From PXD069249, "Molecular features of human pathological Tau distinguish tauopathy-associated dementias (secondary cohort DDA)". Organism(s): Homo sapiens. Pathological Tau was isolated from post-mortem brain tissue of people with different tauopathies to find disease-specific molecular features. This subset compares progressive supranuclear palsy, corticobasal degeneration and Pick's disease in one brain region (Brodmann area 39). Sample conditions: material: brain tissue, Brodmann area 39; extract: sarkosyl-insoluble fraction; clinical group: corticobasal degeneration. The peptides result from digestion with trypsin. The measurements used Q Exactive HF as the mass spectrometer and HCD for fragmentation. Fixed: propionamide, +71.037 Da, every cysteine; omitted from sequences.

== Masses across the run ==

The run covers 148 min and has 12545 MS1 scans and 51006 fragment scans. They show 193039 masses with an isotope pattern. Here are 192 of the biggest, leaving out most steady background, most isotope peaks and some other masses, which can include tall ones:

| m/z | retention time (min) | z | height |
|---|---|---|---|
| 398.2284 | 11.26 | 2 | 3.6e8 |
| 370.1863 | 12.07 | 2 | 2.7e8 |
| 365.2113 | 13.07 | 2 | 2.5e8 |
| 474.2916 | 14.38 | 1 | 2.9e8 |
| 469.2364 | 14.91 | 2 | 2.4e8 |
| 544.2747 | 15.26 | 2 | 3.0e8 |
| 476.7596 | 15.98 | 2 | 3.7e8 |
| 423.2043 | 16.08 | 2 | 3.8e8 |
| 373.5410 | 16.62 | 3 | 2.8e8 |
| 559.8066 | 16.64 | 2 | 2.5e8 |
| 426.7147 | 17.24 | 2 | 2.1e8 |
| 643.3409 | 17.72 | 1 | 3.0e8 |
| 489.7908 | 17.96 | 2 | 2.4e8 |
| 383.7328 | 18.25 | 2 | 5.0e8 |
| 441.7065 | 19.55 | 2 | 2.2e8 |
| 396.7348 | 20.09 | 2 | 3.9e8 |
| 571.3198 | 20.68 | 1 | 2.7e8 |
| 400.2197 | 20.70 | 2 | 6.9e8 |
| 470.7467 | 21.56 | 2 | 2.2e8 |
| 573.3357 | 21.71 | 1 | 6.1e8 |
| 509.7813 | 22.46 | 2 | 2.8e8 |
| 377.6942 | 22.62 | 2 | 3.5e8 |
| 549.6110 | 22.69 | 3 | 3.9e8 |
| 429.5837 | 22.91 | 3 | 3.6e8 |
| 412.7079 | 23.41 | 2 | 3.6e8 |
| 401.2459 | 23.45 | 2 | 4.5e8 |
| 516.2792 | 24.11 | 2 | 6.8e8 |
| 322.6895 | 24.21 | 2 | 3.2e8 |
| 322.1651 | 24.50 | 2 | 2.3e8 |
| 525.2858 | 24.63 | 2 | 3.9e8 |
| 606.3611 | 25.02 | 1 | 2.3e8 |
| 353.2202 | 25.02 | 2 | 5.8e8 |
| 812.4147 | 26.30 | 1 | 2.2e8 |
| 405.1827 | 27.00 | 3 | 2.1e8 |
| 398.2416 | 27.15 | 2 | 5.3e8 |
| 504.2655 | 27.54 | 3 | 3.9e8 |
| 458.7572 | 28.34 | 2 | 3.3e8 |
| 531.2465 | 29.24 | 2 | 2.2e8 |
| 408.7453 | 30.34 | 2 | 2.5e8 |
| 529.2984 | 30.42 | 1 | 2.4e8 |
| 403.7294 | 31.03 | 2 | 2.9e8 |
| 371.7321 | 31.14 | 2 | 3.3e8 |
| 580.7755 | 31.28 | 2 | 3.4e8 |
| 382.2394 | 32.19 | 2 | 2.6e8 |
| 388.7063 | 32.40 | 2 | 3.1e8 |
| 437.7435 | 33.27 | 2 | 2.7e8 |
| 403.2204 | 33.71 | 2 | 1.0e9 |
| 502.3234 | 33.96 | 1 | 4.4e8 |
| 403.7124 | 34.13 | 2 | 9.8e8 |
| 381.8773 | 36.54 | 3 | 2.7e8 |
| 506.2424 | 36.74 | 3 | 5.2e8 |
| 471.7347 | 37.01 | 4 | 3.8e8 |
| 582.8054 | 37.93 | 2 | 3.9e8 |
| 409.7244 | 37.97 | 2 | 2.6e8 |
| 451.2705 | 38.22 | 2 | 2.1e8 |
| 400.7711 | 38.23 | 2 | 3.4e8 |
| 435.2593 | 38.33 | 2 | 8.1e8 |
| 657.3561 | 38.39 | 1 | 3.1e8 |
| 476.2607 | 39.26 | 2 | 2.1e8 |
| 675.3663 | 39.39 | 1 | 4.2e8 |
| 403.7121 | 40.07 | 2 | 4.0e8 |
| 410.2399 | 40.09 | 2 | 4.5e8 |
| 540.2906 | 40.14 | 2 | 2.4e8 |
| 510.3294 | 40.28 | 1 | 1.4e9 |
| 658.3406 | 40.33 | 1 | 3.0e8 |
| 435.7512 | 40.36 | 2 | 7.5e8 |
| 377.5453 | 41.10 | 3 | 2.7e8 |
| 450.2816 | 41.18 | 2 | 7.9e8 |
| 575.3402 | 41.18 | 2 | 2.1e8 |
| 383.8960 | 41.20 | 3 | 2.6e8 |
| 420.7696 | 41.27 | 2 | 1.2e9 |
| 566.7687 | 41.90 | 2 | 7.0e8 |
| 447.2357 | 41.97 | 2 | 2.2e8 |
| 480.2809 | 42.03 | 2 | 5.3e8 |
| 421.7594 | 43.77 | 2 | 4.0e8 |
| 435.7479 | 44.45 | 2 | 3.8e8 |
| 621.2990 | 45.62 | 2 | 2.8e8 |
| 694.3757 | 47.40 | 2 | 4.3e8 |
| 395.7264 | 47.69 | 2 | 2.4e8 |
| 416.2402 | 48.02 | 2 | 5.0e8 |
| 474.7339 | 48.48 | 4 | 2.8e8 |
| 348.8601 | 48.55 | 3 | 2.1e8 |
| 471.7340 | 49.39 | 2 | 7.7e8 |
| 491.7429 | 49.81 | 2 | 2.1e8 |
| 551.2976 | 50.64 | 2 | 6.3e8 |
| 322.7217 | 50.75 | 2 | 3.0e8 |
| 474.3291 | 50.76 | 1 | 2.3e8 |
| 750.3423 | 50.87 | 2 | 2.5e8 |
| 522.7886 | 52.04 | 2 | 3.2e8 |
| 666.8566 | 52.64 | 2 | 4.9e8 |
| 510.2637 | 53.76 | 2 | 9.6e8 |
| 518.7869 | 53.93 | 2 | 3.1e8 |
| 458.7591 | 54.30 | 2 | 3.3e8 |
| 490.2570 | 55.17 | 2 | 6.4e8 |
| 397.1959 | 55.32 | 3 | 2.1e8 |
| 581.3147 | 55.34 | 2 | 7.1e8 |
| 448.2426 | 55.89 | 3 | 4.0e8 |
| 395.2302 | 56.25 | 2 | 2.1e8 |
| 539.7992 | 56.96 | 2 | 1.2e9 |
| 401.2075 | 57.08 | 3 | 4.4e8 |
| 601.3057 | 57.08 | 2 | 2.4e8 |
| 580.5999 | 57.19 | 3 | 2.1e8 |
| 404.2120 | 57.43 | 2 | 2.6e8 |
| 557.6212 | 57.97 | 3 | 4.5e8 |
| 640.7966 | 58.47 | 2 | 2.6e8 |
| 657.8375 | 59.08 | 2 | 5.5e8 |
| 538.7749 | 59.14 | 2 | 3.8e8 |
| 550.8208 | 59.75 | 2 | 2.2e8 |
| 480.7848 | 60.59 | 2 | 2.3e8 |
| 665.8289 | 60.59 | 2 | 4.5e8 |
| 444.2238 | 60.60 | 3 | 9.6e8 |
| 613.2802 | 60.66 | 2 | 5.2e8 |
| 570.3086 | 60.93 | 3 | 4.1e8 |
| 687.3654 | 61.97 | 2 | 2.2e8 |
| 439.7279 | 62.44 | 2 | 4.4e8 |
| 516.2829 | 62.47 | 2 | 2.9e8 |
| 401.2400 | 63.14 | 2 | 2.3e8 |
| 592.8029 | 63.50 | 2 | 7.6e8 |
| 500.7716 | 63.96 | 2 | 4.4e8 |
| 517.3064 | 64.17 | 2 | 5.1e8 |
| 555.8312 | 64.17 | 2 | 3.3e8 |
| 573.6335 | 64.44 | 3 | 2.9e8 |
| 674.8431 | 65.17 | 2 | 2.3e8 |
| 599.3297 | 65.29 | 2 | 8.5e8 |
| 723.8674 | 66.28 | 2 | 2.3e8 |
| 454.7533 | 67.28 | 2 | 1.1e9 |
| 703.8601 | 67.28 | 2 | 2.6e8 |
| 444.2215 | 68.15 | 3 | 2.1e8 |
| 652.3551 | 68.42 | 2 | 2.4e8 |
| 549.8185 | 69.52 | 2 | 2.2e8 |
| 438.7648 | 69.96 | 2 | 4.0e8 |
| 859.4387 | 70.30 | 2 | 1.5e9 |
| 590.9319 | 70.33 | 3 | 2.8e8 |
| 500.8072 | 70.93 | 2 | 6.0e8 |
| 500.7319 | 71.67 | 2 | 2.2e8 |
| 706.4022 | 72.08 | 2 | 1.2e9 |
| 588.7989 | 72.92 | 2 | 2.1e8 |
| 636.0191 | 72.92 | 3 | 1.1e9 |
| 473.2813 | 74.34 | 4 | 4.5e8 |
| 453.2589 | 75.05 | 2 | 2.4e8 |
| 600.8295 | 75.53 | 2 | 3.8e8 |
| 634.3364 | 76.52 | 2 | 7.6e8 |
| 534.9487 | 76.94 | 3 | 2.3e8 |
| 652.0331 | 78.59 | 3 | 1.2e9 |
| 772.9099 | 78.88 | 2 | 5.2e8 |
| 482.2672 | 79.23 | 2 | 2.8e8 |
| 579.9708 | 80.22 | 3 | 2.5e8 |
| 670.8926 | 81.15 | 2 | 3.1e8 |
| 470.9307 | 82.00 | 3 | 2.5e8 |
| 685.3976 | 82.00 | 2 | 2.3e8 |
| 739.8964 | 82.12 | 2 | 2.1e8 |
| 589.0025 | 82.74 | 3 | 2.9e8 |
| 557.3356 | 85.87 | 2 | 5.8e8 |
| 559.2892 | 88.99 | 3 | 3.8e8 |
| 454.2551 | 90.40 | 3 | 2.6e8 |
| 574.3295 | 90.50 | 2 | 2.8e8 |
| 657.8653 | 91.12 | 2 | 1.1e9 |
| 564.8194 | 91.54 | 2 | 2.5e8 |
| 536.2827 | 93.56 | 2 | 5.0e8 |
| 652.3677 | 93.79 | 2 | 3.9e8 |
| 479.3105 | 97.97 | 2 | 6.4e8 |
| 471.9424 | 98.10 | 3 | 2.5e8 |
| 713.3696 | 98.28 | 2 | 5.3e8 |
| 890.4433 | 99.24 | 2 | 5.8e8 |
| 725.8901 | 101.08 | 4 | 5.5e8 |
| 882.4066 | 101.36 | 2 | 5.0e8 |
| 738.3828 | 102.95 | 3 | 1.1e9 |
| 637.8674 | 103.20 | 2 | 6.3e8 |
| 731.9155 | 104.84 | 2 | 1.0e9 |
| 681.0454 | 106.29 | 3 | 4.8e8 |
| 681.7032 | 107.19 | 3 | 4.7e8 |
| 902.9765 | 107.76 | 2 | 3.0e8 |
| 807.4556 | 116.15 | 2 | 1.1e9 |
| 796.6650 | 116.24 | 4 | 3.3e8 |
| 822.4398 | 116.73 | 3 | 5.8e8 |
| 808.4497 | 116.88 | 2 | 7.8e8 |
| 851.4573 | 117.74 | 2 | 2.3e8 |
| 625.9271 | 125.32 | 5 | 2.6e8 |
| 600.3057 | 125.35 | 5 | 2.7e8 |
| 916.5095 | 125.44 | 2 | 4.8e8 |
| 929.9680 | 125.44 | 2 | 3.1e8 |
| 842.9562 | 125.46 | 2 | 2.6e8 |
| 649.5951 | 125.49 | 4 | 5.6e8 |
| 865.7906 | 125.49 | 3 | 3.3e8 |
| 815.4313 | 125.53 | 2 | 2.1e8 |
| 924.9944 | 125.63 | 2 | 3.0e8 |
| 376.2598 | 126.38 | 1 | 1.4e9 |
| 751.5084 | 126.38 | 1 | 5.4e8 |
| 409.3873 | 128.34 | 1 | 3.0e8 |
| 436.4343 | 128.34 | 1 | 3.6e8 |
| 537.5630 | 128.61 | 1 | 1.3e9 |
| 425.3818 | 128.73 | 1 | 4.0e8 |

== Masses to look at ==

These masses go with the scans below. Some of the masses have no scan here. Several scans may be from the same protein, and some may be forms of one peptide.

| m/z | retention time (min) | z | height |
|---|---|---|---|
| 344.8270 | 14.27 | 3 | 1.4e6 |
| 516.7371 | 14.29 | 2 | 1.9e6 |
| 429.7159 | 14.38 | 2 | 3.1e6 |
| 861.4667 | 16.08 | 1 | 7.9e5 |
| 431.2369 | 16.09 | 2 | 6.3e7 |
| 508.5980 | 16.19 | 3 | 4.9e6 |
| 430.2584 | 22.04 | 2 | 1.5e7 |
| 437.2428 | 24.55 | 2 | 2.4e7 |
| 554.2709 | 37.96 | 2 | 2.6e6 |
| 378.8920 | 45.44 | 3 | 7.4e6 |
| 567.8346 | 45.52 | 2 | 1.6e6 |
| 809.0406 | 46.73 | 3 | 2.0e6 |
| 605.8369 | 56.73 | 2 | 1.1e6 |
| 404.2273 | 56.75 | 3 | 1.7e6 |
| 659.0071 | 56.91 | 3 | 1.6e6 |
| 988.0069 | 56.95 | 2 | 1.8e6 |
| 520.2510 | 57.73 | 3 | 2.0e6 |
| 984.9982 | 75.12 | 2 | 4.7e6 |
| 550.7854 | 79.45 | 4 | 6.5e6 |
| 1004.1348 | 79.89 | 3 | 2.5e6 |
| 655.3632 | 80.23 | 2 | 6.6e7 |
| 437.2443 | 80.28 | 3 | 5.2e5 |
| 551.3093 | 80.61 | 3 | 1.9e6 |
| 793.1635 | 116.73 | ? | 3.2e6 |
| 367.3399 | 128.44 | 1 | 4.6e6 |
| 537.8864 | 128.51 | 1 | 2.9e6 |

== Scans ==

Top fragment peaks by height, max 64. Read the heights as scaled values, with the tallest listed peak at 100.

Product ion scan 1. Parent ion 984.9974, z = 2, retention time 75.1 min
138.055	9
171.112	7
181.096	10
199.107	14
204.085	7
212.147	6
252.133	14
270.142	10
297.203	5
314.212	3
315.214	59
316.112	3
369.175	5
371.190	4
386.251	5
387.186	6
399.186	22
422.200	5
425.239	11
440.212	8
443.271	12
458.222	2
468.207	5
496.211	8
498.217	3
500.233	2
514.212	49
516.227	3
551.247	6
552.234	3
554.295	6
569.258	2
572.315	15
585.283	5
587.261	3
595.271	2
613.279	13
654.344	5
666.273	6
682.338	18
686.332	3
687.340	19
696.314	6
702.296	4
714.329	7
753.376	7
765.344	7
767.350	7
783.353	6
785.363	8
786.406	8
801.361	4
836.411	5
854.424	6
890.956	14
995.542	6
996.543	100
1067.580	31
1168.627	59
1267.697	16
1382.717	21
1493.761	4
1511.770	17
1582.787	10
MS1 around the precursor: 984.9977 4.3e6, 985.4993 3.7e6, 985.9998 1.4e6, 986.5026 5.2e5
Identified fragments: no assignments
Leading candidate: unidentified

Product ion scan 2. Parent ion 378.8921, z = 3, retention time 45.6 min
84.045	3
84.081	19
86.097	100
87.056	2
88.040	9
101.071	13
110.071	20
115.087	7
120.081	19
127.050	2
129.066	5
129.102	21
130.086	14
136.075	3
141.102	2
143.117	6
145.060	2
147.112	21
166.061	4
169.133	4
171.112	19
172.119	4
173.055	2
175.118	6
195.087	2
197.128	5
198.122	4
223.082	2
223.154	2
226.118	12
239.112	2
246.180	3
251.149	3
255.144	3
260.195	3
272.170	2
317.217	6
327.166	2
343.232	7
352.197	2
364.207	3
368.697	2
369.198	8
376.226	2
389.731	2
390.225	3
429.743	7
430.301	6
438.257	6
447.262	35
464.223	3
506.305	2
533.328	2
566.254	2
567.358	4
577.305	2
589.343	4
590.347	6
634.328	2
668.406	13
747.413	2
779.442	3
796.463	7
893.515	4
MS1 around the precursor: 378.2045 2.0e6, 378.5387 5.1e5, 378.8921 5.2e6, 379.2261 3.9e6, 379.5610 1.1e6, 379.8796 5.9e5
Identified fragments: {"y1": 147.11, "y2": 260.20, "y3": 317.22, "y4": 430.30, "y5": 567.36, "y6": 668.41, "y7": 796.46, "y8": 893.52, "y8++": 447.26, "b2": 171.11, "y1-H2O": 129.10, "y1-NH3": 130.09, "y7-NH3": 779.44, "y7-H2O++": 389.73, "y7-NH3++": 390.23, "y8-H2O++": 438.26, "a2": 143.12, "int(GA)": 129.07, "int(PQ-CO)": 198.12, "int(HL-CO)": 223.15, "int(PQ)": 226.12, "int(TH)": 239.11, "int(HL)": 251.15, "int(PQT)": 327.17, "int(THL)": 352.20, "int(PQTH)": 464.22, "int(PQTHL)": 577.31, "int(PQTHLG)": 634.33, "Q-NH3 immonium": 84.05, "K-NH3 immonium": 84.08, "L/I immonium": 86.10, "Q immonium": 101.07, "H immonium": 110.07}
Leading candidate: LGAPQTHLGLK - confident, 99%

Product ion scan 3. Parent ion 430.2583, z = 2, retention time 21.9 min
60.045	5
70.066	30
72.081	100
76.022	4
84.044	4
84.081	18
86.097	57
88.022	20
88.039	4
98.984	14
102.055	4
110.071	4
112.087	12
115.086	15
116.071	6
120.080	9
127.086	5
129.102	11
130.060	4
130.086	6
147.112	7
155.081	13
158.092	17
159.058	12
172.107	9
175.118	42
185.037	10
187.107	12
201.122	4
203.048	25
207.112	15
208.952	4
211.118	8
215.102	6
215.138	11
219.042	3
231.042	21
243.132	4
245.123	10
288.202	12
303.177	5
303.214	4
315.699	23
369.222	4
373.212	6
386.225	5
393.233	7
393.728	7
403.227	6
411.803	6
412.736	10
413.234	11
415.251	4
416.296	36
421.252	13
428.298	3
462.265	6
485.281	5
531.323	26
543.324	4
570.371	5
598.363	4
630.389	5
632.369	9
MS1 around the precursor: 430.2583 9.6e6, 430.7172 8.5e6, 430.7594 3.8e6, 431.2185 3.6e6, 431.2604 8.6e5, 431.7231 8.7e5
Identified fragments: {"y1": 175.12, "y2": 288.20, "y3": 403.23, "y4": 531.32, "y5": 632.37, "y1-NH3": 158.09, "b2-NH3": 211.12, "precursor-H2O++": 421.25, "K-NH3 immonium": 84.08, "L/I immonium": 86.10, "D immonium": 88.04, "R-NH3 immonium": 112.09}
Leading candidate: RATKDIR - confident, 99%

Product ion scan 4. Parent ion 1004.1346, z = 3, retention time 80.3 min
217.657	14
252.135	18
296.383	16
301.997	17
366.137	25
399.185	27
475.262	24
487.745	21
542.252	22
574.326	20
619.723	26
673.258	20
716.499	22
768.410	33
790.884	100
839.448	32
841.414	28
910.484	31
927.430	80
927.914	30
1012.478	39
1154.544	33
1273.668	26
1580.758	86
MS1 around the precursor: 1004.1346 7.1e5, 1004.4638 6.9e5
Identified fragments: {"y4": 475.26, "y5": 574.33, "y7": 768.41, "y8": 839.45, "y9": 910.48, "y11": 1154.54, "y15": 1580.76, "y15++": 790.88, "y16++": 841.41, "y18++": 927.43, "y20++": 1012.48, "int(PTAE)": 399.19}
Leading candidate: STPTAEAEEAGIGDTPSLEDEAAGHVTQAR - probable, 90%

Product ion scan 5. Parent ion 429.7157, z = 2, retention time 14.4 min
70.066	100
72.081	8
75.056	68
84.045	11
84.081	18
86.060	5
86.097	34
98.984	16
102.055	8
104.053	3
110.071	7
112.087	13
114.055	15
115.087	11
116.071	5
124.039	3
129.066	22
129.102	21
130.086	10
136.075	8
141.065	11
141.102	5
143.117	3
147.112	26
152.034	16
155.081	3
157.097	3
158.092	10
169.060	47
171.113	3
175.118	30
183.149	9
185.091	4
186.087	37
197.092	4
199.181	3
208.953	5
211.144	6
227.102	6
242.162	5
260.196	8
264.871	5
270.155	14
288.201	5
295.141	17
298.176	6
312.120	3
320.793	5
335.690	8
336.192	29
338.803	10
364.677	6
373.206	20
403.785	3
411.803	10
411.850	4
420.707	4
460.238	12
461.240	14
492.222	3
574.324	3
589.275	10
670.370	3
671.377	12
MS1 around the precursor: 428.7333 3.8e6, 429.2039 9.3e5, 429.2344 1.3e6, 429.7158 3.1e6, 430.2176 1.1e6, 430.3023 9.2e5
Identified fragments: {"y1": 175.12, "y4": 492.22, "y5": 589.28, "y5++": 295.14, "b1": 114.06, "b2": 270.16, "y1-NH3": 158.09, "y6-NH3++": 364.68, "a1": 86.06, "a2": 242.16, "precursor-H2O++": 420.71, "P immonium": 70.07, "E-H2O immonium": 84.05, "E immonium": 102.06, "M immonium": 104.05, "R-NH3 immonium": 112.09}
Leading candidate: (ac)-ARPGMER - confident, 98%

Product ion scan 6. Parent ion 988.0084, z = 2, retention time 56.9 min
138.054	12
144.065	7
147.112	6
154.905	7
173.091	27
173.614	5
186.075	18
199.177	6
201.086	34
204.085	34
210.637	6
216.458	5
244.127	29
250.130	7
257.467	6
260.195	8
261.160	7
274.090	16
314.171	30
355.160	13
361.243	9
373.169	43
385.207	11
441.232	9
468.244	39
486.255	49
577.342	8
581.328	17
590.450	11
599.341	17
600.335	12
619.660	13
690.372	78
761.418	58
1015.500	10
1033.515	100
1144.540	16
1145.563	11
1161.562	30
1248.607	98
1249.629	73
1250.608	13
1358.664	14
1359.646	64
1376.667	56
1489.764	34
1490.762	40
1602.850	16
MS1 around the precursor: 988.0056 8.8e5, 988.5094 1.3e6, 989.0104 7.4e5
Identified fragments: {"y1": 147.11, "y2": 260.20, "y3": 361.24, "y7": 690.37, "y8": 761.42, "y11": 1033.52, "y12": 1161.56, "y13": 1248.61, "y14": 1376.67, "y15": 1489.76, "y16": 1602.85, "b2": 173.09, "b3": 244.13, "b4": 373.17, "b5": 486.26, "b6": 599.34, "y11-H2O": 1015.50, "y12-NH3": 1144.54, "y14-H2O": 1358.66, "y14-NH3": 1359.65, "b4-H2O": 355.16, "b5-H2O": 468.24, "b6-H2O": 581.33, "int(AE)": 201.09, "int(AEL)": 314.17, "int(AAEL)": 385.21, "y15 iso1": 1490.76}
Leading candidate: TAAELLQSQGSQAGGSQTLK - confident, 99%

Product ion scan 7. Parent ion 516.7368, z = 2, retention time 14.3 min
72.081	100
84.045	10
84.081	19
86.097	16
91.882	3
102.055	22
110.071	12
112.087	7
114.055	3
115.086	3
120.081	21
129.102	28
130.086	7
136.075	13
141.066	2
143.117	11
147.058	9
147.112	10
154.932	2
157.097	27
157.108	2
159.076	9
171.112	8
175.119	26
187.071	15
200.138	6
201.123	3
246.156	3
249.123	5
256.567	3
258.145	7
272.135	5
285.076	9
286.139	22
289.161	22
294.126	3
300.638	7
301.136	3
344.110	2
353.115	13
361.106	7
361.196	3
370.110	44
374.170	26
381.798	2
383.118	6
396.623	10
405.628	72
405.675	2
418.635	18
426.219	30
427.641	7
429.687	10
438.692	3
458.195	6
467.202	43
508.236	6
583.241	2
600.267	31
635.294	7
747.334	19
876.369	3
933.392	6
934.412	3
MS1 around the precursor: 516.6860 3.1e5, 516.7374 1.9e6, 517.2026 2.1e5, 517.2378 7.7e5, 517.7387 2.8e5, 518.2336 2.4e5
Identified fragments: {"y1": 175.12, "y2": 289.16, "y3": 426.22, "y4": 600.27, "y4++": 300.64, "y5": 747.33, "y5++": 374.17, "y6": 876.37, "y6++": 438.69, "y7": 933.39, "y7++": 467.20, "b2": 157.10, "b3": 286.14, "y1-H2O": 157.11, "y2-NH3": 272.14, "y4-NH3": 583.24, "y7-H2O++": 458.20, "a2": 129.10, "a3": 258.15, "int(GE-CO)": 159.08, "int(GE)": 187.07, "V immonium": 72.08, "E-H2O immonium": 84.05, "E immonium": 102.06, "H immonium": 110.07, "R-NH3 immonium": 112.09, "F immonium": 120.08}
Leading candidate: VGEFCHNR - confident, 99%

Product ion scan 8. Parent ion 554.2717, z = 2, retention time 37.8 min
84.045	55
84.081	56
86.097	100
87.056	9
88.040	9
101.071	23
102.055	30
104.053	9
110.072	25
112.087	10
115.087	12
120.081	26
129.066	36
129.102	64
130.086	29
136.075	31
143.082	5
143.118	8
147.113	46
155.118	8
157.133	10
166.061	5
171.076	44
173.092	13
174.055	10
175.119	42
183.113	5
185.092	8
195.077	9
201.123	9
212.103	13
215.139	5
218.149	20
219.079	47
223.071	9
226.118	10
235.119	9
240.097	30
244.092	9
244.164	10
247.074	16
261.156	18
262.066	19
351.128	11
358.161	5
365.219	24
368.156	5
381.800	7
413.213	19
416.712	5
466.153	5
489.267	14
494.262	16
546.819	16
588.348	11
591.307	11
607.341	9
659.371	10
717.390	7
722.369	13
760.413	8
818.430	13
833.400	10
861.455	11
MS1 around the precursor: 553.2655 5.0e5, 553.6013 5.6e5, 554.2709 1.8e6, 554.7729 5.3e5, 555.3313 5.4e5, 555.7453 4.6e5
Identified fragments: {"y1": 147.11, "y2": 261.16, "y4": 489.27, "y6": 659.37, "y7": 760.41, "b2": 247.07, "y1-H2O": 129.10, "y1-NH3": 130.09, "a1": 88.04, "a2": 219.08, "E-H2O immonium": 84.05, "K-NH3 immonium": 84.08, "L/I immonium": 86.10, "N immonium": 87.06, "E immonium": 102.06, "M immonium": 104.05}
Leading candidate: DMTTGIVENK - probable, 95%
Another precursor seems to contribute: EQQDLEFAK (2+), giving y2 218.15, y3 365.22, y4 494.26, y5 607.34, y6 722.37

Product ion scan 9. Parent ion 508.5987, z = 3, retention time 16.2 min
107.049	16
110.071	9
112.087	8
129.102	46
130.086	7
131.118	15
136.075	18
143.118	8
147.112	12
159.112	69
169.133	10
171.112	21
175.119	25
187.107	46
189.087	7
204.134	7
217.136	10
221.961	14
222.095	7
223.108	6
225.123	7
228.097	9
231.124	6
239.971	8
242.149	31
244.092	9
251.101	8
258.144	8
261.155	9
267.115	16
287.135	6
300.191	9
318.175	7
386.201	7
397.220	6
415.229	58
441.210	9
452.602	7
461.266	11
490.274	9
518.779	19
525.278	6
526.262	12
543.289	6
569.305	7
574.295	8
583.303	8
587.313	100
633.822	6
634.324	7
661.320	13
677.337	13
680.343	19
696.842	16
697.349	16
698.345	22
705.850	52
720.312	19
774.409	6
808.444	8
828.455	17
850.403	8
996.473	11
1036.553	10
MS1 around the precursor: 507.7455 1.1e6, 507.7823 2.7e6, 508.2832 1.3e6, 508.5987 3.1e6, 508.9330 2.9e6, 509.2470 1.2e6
Identified fragments: {"y1": 147.11, "y2": 204.13, "y3": 261.16, "y4": 318.18, "y5": 415.23, "y6": 543.29, "y7": 680.34, "y8": 808.44, "y9++": 461.27, "y10": 1036.55, "y10++": 518.78, "y11++": 583.30, "y12++": 633.82, "y13++": 677.34, "y14++": 705.85, "b2": 171.11, "b3": 258.14, "y1-H2O": 129.10, "y1-NH3": 130.09, "y2-NH3": 187.11, "y6-NH3": 526.26, "y11-H2O++": 574.30, "y14-H2O++": 696.84, "a2": 143.12, "int(ST)": 189.09, "H immonium": 110.07, "y12++ iso1": 634.32, "y14-H2O++ iso1": 697.35}
Leading candidate: IGSTEN(deam)LKHQPGGGK - confident, 99%

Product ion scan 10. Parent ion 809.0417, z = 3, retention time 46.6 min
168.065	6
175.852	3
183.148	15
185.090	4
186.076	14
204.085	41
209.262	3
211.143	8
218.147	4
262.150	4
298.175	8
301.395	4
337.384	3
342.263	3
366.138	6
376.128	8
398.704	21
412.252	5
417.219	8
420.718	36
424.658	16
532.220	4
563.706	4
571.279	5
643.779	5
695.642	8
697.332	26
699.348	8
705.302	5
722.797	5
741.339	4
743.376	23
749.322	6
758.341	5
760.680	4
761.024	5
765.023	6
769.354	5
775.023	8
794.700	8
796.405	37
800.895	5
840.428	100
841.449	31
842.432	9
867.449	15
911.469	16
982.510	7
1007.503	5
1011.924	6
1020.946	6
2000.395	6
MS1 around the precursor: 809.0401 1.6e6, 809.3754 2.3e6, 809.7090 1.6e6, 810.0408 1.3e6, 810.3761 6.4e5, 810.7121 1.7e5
Identified fragments: no assignments
Leading candidate: unknown

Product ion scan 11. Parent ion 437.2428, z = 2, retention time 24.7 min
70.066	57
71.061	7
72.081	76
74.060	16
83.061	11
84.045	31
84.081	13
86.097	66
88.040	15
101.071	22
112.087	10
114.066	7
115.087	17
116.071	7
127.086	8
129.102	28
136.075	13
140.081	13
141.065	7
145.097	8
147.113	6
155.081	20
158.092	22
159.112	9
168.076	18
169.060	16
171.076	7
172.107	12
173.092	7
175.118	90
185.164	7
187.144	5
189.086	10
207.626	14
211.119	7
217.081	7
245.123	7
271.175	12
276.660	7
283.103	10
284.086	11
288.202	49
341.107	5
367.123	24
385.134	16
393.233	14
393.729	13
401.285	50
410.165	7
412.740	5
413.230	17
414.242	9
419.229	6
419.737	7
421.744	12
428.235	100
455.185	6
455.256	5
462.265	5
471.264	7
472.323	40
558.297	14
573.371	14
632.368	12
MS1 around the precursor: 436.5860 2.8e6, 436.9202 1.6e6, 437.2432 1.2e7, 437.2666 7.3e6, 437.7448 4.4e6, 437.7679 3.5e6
Identified fragments: {"y1": 175.12, "y2": 288.20, "y3": 401.29, "y4": 472.32, "y5": 573.37, "y2-NH3": 271.18, "b2-H2O": 168.08, "b2-NH3": 169.06, "b3-H2O": 283.10, "b3-NH3": 284.09, "b4-NH3": 385.13, "b5-H2O": 455.19, "a1": 101.07, "a2": 158.09, "precursor-H2O++": 428.24, "int(TA-CO)": 145.10, "int(TA-H2O)": 155.08, "int(TA)": 173.09, "int(DT-CO)": 189.09, "int(DT)": 217.08, "T immonium": 74.06, "Q-NH3 immonium": 84.05, "L/I immonium": 86.10, "D immonium": 88.04, "R-NH3 immonium": 112.09}
Leading candidate: QGDTAILR - confident, 99%
Another precursor seems to contribute: AKPSAPVVSGPAAR (3+), giving y4 414.24, b5 455.26, y5 471.26, y6 558.30

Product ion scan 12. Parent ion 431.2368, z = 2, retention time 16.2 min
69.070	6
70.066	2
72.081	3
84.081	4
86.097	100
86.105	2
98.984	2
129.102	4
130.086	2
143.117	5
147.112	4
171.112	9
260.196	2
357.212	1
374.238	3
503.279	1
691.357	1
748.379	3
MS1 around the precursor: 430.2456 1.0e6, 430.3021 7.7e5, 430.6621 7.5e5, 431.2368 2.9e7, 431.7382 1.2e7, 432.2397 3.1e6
Compared with scan 9, the neutral mass is about 662.32 Da lighter. The peaks in common include scan 9's b2 and y1. Moved by the same mass: scan 9's y10 to 374.24 (y3 here).
Identified fragments: {"y1": 147.11, "y2": 260.20, "y3": 374.24, "y4": 503.28, "y6": 691.36, "y7": 748.38, "b2": 171.11, "y1-H2O": 129.10, "y1-NH3": 130.09, "y3-NH3": 357.21, "a2": 143.12, "K-NH3 immonium": 84.08, "L/I immonium": 86.10}
Leading candidate: IGSTENLK - confident, 99%

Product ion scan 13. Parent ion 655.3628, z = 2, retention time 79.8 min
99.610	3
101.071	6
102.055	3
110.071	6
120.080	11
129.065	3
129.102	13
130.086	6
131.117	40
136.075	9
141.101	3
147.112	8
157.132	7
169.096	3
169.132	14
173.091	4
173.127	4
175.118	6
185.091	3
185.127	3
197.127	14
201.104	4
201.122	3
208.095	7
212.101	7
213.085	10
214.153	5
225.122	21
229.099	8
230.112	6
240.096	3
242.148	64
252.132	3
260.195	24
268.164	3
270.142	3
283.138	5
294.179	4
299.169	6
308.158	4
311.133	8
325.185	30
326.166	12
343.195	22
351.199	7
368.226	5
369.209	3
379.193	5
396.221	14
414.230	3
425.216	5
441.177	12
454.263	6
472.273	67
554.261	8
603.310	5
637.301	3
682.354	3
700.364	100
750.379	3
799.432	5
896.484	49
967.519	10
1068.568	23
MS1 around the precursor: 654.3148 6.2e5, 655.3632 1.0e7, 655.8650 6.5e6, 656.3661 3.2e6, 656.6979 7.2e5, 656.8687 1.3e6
Identified fragments: {"y1": 147.11, "y2": 260.20, "y4": 472.27, "y5": 603.31, "y6": 700.36, "y7": 799.43, "y8": 896.48, "y9": 967.52, "y10": 1068.57, "b2": 242.15, "b3": 343.20, "b4": 414.23, "y1-H2O": 129.10, "y1-NH3": 130.09, "y4-H2O": 454.26, "y6-H2O": 682.35, "b2-NH3": 225.12, "b3-H2O": 325.19, "b3-NH3": 326.17, "b4-H2O": 396.22, "a2": 214.15, "int(AP-CO)": 141.10, "int(AP)": 169.10, "int(PV-CO)": 169.13, "int(TA)": 173.09, "int(PD-CO)": 185.09, "int(PV)": 197.13, "int(PM-CO)": 201.10, "int(QT-H2O)": 212.10, "int(PD)": 213.09, "int(PM)": 229.10, "int(QT)": 230.11, "int(TAP-H2O)": 252.13, "int(APV)": 268.16, "int(TAP)": 270.14, "int(PVP)": 294.18, "int(TAPV)": 369.21, "int(PVPM)": 425.22, "int(PMPD)": 441.18, "int(PMPDL)": 554.26, "int(PVPMPD)": 637.30, "Q immonium": 101.07}
Leading candidate: LQTAPVPMPDLK - confident, 99%

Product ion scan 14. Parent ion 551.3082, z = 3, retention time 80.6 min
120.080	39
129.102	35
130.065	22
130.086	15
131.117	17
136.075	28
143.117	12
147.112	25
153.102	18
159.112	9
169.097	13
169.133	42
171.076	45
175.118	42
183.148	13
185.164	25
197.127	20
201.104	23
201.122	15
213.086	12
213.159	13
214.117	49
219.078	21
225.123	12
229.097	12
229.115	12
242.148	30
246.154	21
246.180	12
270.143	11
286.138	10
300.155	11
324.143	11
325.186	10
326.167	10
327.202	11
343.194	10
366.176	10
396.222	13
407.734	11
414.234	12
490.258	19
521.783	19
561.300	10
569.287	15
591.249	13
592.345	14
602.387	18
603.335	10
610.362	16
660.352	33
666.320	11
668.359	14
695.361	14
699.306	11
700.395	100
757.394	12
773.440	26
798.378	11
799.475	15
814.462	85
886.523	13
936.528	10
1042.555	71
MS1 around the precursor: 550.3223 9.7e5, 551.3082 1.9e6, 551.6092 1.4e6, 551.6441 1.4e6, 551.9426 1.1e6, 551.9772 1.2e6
Relative to scan 13, this peptide measures about 342.19 Da heavier. The peaks in common include that scan's b2, b3, b4 and y1. Shifted by that mass: scan 13's y2 to 602.39 (y5 here), y4 to 814.46 (y7 here), y6 to 1042.56 (y9 here).
Identified fragments: {"y1": 147.11, "y2": 246.18, "y5": 602.39, "y7": 814.46, "y7++": 407.73, "y9": 1042.56, "y9++": 521.78, "b2": 242.15, "b3": 343.19, "b4": 414.23, "y1-H2O": 129.10, "y1-NH3": 130.09, "b2-NH3": 225.12, "b3-H2O": 325.19, "b3-NH3": 326.17, "b4-H2O": 396.22, "b6-H2O": 592.35, "b13-NH3++": 695.36, "int(TAP)": 270.14, "int(PDLKN(deam))": 569.29, "int(PDLKN(deam)V)": 668.36}
Leading candidate: LQTAPVPMPDLKN(deam)VK - probable, 85%

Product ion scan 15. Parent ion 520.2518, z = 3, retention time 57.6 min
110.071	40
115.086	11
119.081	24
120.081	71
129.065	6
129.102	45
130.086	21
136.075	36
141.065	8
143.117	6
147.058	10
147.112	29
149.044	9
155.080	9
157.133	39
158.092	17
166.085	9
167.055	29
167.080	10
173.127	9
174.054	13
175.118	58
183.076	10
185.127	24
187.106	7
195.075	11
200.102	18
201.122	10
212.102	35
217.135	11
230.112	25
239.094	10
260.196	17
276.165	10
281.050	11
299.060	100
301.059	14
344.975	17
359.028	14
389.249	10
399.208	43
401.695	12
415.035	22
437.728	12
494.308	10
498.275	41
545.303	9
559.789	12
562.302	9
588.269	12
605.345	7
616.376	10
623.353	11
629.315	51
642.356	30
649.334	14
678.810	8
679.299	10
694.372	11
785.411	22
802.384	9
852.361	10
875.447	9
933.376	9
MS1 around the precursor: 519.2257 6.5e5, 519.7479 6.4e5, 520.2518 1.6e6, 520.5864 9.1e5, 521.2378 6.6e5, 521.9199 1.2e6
Identified fragments: no assignments
Leading candidate: no peptide assigned

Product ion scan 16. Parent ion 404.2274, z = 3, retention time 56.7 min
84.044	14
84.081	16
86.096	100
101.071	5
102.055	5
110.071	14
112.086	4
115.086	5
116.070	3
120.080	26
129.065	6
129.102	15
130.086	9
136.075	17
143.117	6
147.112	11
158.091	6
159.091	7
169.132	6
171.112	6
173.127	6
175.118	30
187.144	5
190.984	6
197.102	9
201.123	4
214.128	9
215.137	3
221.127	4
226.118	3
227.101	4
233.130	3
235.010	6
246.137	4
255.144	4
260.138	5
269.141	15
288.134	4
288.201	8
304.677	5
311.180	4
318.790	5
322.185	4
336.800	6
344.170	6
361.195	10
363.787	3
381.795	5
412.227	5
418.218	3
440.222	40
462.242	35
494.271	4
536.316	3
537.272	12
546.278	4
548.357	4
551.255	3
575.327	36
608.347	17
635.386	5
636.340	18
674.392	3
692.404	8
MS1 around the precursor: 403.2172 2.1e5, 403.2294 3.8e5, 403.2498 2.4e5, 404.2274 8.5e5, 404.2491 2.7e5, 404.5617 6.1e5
Identified fragments: {"y1": 175.12, "y2": 361.20, "y3": 462.24, "y4": 575.33, "y5": 674.39, "b2": 214.13, "b3": 311.18, "b4": 440.22, "b5": 537.27, "b5++": 269.14, "b6": 636.34, "y1-NH3": 158.09, "y2-NH3": 344.17, "b2-NH3": 197.10, "b5-H2O++": 260.14, "a4": 412.23, "a6": 608.35, "int(IT-CO)": 187.14, "int(IT)": 215.14, "int(PE)": 227.10, "int(TW)": 288.13, "E-H2O immonium": 84.04, "L/I immonium": 86.10, "E immonium": 102.06, "R-NH3 immonium": 112.09, "W immonium": 159.09}
Leading candidate: GRPEPVITWR - confident, 99%

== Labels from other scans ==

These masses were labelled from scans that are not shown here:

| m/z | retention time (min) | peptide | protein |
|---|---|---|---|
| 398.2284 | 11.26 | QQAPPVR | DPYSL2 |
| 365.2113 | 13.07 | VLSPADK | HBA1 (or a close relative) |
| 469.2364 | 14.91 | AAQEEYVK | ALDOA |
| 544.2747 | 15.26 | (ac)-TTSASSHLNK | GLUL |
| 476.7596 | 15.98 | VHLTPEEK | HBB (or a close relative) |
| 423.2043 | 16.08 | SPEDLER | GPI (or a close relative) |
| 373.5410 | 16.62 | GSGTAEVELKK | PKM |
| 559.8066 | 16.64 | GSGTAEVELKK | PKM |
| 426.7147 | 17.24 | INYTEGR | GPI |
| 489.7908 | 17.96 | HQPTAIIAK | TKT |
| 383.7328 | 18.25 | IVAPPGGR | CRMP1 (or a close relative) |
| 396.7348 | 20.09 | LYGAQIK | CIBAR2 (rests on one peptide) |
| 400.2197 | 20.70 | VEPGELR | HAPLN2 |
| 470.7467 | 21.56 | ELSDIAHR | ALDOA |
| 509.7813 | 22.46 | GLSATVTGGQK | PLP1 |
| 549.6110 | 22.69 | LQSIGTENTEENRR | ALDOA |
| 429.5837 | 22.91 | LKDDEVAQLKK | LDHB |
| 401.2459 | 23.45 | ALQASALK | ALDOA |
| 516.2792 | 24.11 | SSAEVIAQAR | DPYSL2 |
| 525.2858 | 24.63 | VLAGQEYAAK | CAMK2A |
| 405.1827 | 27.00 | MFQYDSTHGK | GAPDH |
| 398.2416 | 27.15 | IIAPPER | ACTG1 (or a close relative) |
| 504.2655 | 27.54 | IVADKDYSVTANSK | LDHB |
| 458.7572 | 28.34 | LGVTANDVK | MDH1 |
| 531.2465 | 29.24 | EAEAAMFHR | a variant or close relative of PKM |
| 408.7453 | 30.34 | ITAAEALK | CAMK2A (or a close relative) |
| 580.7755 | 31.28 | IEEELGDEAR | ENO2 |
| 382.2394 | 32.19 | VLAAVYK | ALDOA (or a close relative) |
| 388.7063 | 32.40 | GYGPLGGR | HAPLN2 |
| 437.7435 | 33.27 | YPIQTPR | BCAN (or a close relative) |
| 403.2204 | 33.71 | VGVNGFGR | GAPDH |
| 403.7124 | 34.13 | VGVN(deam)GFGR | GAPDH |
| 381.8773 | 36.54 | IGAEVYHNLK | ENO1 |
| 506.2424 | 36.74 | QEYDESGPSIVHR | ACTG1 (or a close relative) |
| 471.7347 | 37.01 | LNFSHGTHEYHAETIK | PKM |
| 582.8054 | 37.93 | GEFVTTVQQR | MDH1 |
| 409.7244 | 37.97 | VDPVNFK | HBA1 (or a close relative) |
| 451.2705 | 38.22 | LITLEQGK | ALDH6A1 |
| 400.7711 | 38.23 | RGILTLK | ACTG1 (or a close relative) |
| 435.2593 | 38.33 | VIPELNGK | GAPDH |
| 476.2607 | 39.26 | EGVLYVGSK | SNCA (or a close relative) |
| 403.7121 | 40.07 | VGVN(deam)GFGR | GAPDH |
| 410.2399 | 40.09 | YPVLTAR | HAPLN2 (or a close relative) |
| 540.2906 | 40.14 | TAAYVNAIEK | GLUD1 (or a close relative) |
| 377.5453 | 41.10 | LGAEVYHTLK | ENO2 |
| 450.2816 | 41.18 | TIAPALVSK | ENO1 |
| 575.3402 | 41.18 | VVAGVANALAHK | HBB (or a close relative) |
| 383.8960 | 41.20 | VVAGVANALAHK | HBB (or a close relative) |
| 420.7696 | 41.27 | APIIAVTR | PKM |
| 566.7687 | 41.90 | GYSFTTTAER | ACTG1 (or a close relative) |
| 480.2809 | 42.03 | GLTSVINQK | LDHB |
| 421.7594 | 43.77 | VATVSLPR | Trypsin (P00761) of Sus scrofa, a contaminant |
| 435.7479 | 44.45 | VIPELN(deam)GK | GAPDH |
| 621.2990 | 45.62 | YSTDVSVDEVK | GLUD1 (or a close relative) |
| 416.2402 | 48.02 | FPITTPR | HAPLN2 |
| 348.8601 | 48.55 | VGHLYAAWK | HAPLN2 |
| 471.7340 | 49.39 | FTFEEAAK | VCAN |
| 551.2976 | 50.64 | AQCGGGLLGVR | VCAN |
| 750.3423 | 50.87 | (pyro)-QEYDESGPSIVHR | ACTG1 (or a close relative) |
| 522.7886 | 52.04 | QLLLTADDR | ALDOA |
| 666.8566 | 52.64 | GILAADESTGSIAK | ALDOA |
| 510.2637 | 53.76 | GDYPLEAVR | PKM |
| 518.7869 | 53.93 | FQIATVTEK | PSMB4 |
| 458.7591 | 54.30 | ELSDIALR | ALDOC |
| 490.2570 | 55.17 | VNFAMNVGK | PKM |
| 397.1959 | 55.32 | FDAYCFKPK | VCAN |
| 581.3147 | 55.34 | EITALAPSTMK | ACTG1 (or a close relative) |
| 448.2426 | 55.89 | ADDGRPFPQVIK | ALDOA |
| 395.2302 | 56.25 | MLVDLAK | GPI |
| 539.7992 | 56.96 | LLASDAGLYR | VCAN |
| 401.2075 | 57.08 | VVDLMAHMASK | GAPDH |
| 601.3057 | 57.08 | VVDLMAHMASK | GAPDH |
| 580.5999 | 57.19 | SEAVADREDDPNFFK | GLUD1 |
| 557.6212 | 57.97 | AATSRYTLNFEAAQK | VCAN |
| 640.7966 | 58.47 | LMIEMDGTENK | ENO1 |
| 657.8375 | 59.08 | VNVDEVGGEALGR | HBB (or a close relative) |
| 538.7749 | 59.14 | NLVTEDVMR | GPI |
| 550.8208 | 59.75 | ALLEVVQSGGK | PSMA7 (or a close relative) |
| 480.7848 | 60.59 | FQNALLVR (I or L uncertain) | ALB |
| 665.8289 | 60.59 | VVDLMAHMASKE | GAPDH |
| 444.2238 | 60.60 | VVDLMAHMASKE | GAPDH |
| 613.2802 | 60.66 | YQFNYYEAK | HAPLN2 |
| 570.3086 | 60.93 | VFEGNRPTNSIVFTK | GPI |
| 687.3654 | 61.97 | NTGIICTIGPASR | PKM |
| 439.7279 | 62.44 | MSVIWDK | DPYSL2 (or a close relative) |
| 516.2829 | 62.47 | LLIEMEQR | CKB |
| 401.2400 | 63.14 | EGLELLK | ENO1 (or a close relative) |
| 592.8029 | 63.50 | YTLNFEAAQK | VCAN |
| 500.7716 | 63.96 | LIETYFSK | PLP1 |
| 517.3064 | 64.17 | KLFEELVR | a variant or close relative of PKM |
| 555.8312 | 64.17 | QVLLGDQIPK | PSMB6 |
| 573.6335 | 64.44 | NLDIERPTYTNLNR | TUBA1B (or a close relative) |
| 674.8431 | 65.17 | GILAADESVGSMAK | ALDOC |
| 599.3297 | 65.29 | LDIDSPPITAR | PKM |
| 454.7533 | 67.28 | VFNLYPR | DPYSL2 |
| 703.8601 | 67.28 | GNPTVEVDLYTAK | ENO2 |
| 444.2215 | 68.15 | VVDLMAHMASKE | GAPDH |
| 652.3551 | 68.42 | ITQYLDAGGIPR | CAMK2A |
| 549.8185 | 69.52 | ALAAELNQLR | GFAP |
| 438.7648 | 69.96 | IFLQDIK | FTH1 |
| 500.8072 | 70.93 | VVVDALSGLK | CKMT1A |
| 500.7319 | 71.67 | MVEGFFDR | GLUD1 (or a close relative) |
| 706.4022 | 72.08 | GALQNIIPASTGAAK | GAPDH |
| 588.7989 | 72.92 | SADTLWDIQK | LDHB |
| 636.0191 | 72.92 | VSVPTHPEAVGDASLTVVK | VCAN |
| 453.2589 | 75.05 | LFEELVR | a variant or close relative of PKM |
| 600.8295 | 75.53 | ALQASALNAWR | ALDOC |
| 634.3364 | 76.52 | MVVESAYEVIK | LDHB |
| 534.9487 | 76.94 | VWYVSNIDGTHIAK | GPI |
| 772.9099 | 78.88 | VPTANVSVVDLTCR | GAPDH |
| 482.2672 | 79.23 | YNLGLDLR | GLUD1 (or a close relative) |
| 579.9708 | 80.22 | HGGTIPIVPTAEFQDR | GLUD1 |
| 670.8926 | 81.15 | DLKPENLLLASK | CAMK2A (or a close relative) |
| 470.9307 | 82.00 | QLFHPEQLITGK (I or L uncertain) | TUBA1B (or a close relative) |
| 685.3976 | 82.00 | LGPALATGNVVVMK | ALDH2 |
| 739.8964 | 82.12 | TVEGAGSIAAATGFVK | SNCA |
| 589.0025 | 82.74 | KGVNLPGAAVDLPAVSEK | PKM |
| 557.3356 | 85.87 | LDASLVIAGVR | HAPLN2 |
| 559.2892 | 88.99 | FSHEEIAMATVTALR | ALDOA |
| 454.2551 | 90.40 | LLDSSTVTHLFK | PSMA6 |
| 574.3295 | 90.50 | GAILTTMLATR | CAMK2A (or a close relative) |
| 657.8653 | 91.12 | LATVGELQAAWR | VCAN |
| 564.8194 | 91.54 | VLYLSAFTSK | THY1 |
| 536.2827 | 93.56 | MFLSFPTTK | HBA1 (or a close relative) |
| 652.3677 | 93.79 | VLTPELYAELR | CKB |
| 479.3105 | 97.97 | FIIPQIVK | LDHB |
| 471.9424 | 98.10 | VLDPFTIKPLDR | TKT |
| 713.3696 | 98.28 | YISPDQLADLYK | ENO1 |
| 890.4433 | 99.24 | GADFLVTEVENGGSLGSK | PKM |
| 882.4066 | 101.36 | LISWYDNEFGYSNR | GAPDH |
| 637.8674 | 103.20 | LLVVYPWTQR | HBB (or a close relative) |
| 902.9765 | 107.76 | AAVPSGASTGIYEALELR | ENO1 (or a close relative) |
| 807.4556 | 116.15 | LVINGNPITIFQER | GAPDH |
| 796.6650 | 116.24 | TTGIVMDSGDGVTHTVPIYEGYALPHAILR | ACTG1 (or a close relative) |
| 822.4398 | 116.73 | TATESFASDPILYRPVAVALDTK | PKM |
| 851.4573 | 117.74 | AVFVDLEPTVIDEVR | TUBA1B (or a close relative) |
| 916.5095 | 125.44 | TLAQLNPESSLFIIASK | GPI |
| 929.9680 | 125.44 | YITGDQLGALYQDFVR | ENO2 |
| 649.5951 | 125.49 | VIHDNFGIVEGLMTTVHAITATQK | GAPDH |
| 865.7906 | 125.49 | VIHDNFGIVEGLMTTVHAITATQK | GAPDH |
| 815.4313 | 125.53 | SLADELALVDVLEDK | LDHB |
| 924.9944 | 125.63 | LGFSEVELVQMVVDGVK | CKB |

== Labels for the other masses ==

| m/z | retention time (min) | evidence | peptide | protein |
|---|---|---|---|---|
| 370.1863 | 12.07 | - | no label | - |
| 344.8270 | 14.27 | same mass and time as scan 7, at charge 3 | VGEFCHNR | UBA1 |
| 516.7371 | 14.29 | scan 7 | VGEFCHNR | UBA1 |
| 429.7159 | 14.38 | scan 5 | (ac)-ARPGMER | DHRS11 |
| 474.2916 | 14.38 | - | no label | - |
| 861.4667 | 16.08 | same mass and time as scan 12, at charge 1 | IGSTENLK | MAPT |
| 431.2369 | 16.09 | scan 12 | IGSTENLK | MAPT |
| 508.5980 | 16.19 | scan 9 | IGSTEN(deam)LKHQPGGGK | MAPT |
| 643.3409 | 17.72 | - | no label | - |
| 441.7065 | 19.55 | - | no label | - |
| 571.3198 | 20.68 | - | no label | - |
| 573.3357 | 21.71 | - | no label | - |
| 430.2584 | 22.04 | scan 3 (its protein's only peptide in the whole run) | RATKDIR | TECTA (rests on one peptide) |
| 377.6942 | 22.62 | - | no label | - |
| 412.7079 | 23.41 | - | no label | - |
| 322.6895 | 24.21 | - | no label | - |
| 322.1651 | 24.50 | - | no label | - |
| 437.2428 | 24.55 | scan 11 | QGDTAILR | LSAMP |
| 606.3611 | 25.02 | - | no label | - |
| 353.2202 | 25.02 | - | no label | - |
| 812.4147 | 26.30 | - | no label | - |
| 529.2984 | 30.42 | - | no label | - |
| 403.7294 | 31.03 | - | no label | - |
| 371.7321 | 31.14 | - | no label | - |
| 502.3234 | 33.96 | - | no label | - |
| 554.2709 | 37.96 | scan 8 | DMTTGIVENK | GNAZ |
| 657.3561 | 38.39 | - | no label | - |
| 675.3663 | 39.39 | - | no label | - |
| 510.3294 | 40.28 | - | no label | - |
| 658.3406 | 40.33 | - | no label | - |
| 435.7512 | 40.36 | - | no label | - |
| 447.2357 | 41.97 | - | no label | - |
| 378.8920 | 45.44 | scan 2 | LGAPQTHLGLK | EFHD2 (or a close relative) |
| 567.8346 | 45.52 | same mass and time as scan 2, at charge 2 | LGAPQTHLGLK | EFHD2 (or a close relative) |
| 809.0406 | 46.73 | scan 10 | no label | - |
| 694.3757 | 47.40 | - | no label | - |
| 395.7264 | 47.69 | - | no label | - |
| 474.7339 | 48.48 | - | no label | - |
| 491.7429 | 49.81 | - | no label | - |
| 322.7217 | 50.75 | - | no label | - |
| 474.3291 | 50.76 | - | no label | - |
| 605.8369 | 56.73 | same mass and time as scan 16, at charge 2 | GRPEPVITWR | LSAMP |
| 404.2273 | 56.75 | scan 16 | GRPEPVITWR | LSAMP |
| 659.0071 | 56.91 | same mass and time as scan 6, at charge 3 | TAAELLQSQGSQAGGSQTLK | SEPTIN6 |
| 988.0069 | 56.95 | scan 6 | TAAELLQSQGSQAGGSQTLK | SEPTIN6 |
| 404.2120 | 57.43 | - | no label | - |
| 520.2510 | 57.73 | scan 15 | no label | - |
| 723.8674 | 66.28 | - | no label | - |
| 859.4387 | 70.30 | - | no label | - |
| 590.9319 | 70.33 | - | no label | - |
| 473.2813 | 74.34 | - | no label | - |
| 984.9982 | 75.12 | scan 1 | no label | - |
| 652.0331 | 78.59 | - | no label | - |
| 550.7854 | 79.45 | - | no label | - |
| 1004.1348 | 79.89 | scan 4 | STPTAEAEEAGIGDTPSLEDEAAGHVTQAR | a variant or close relative of MAPT |
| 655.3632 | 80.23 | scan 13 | LQTAPVPMPDLK | MAPT |
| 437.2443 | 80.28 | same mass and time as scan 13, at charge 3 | LQTAPVPMPDLK | MAPT |
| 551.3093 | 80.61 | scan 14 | LQTAPVPMPDLKN(deam)VK | MAPT |
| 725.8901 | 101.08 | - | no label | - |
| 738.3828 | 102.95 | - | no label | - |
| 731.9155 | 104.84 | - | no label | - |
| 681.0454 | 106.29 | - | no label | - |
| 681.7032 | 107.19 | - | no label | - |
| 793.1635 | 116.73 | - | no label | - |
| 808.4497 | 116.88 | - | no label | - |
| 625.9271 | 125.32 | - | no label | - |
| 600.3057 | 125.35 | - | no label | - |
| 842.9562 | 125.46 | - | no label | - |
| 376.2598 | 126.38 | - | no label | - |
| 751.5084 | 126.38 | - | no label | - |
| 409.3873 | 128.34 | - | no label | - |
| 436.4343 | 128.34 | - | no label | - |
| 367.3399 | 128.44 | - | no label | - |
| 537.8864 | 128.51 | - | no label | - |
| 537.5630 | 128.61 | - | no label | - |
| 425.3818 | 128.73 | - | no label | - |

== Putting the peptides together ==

- Scans 4, 9, 12, 13 and 14: 5 peptides of Microtubule-associated protein tau (MAPT, P10636) or of its close relatives.
- Scans 11 and 16: 2 peptides of Limbic system-associated membrane protein (LSAMP, Q13449). These scans cover residues 45-52 and 157-166 of its 338 residues.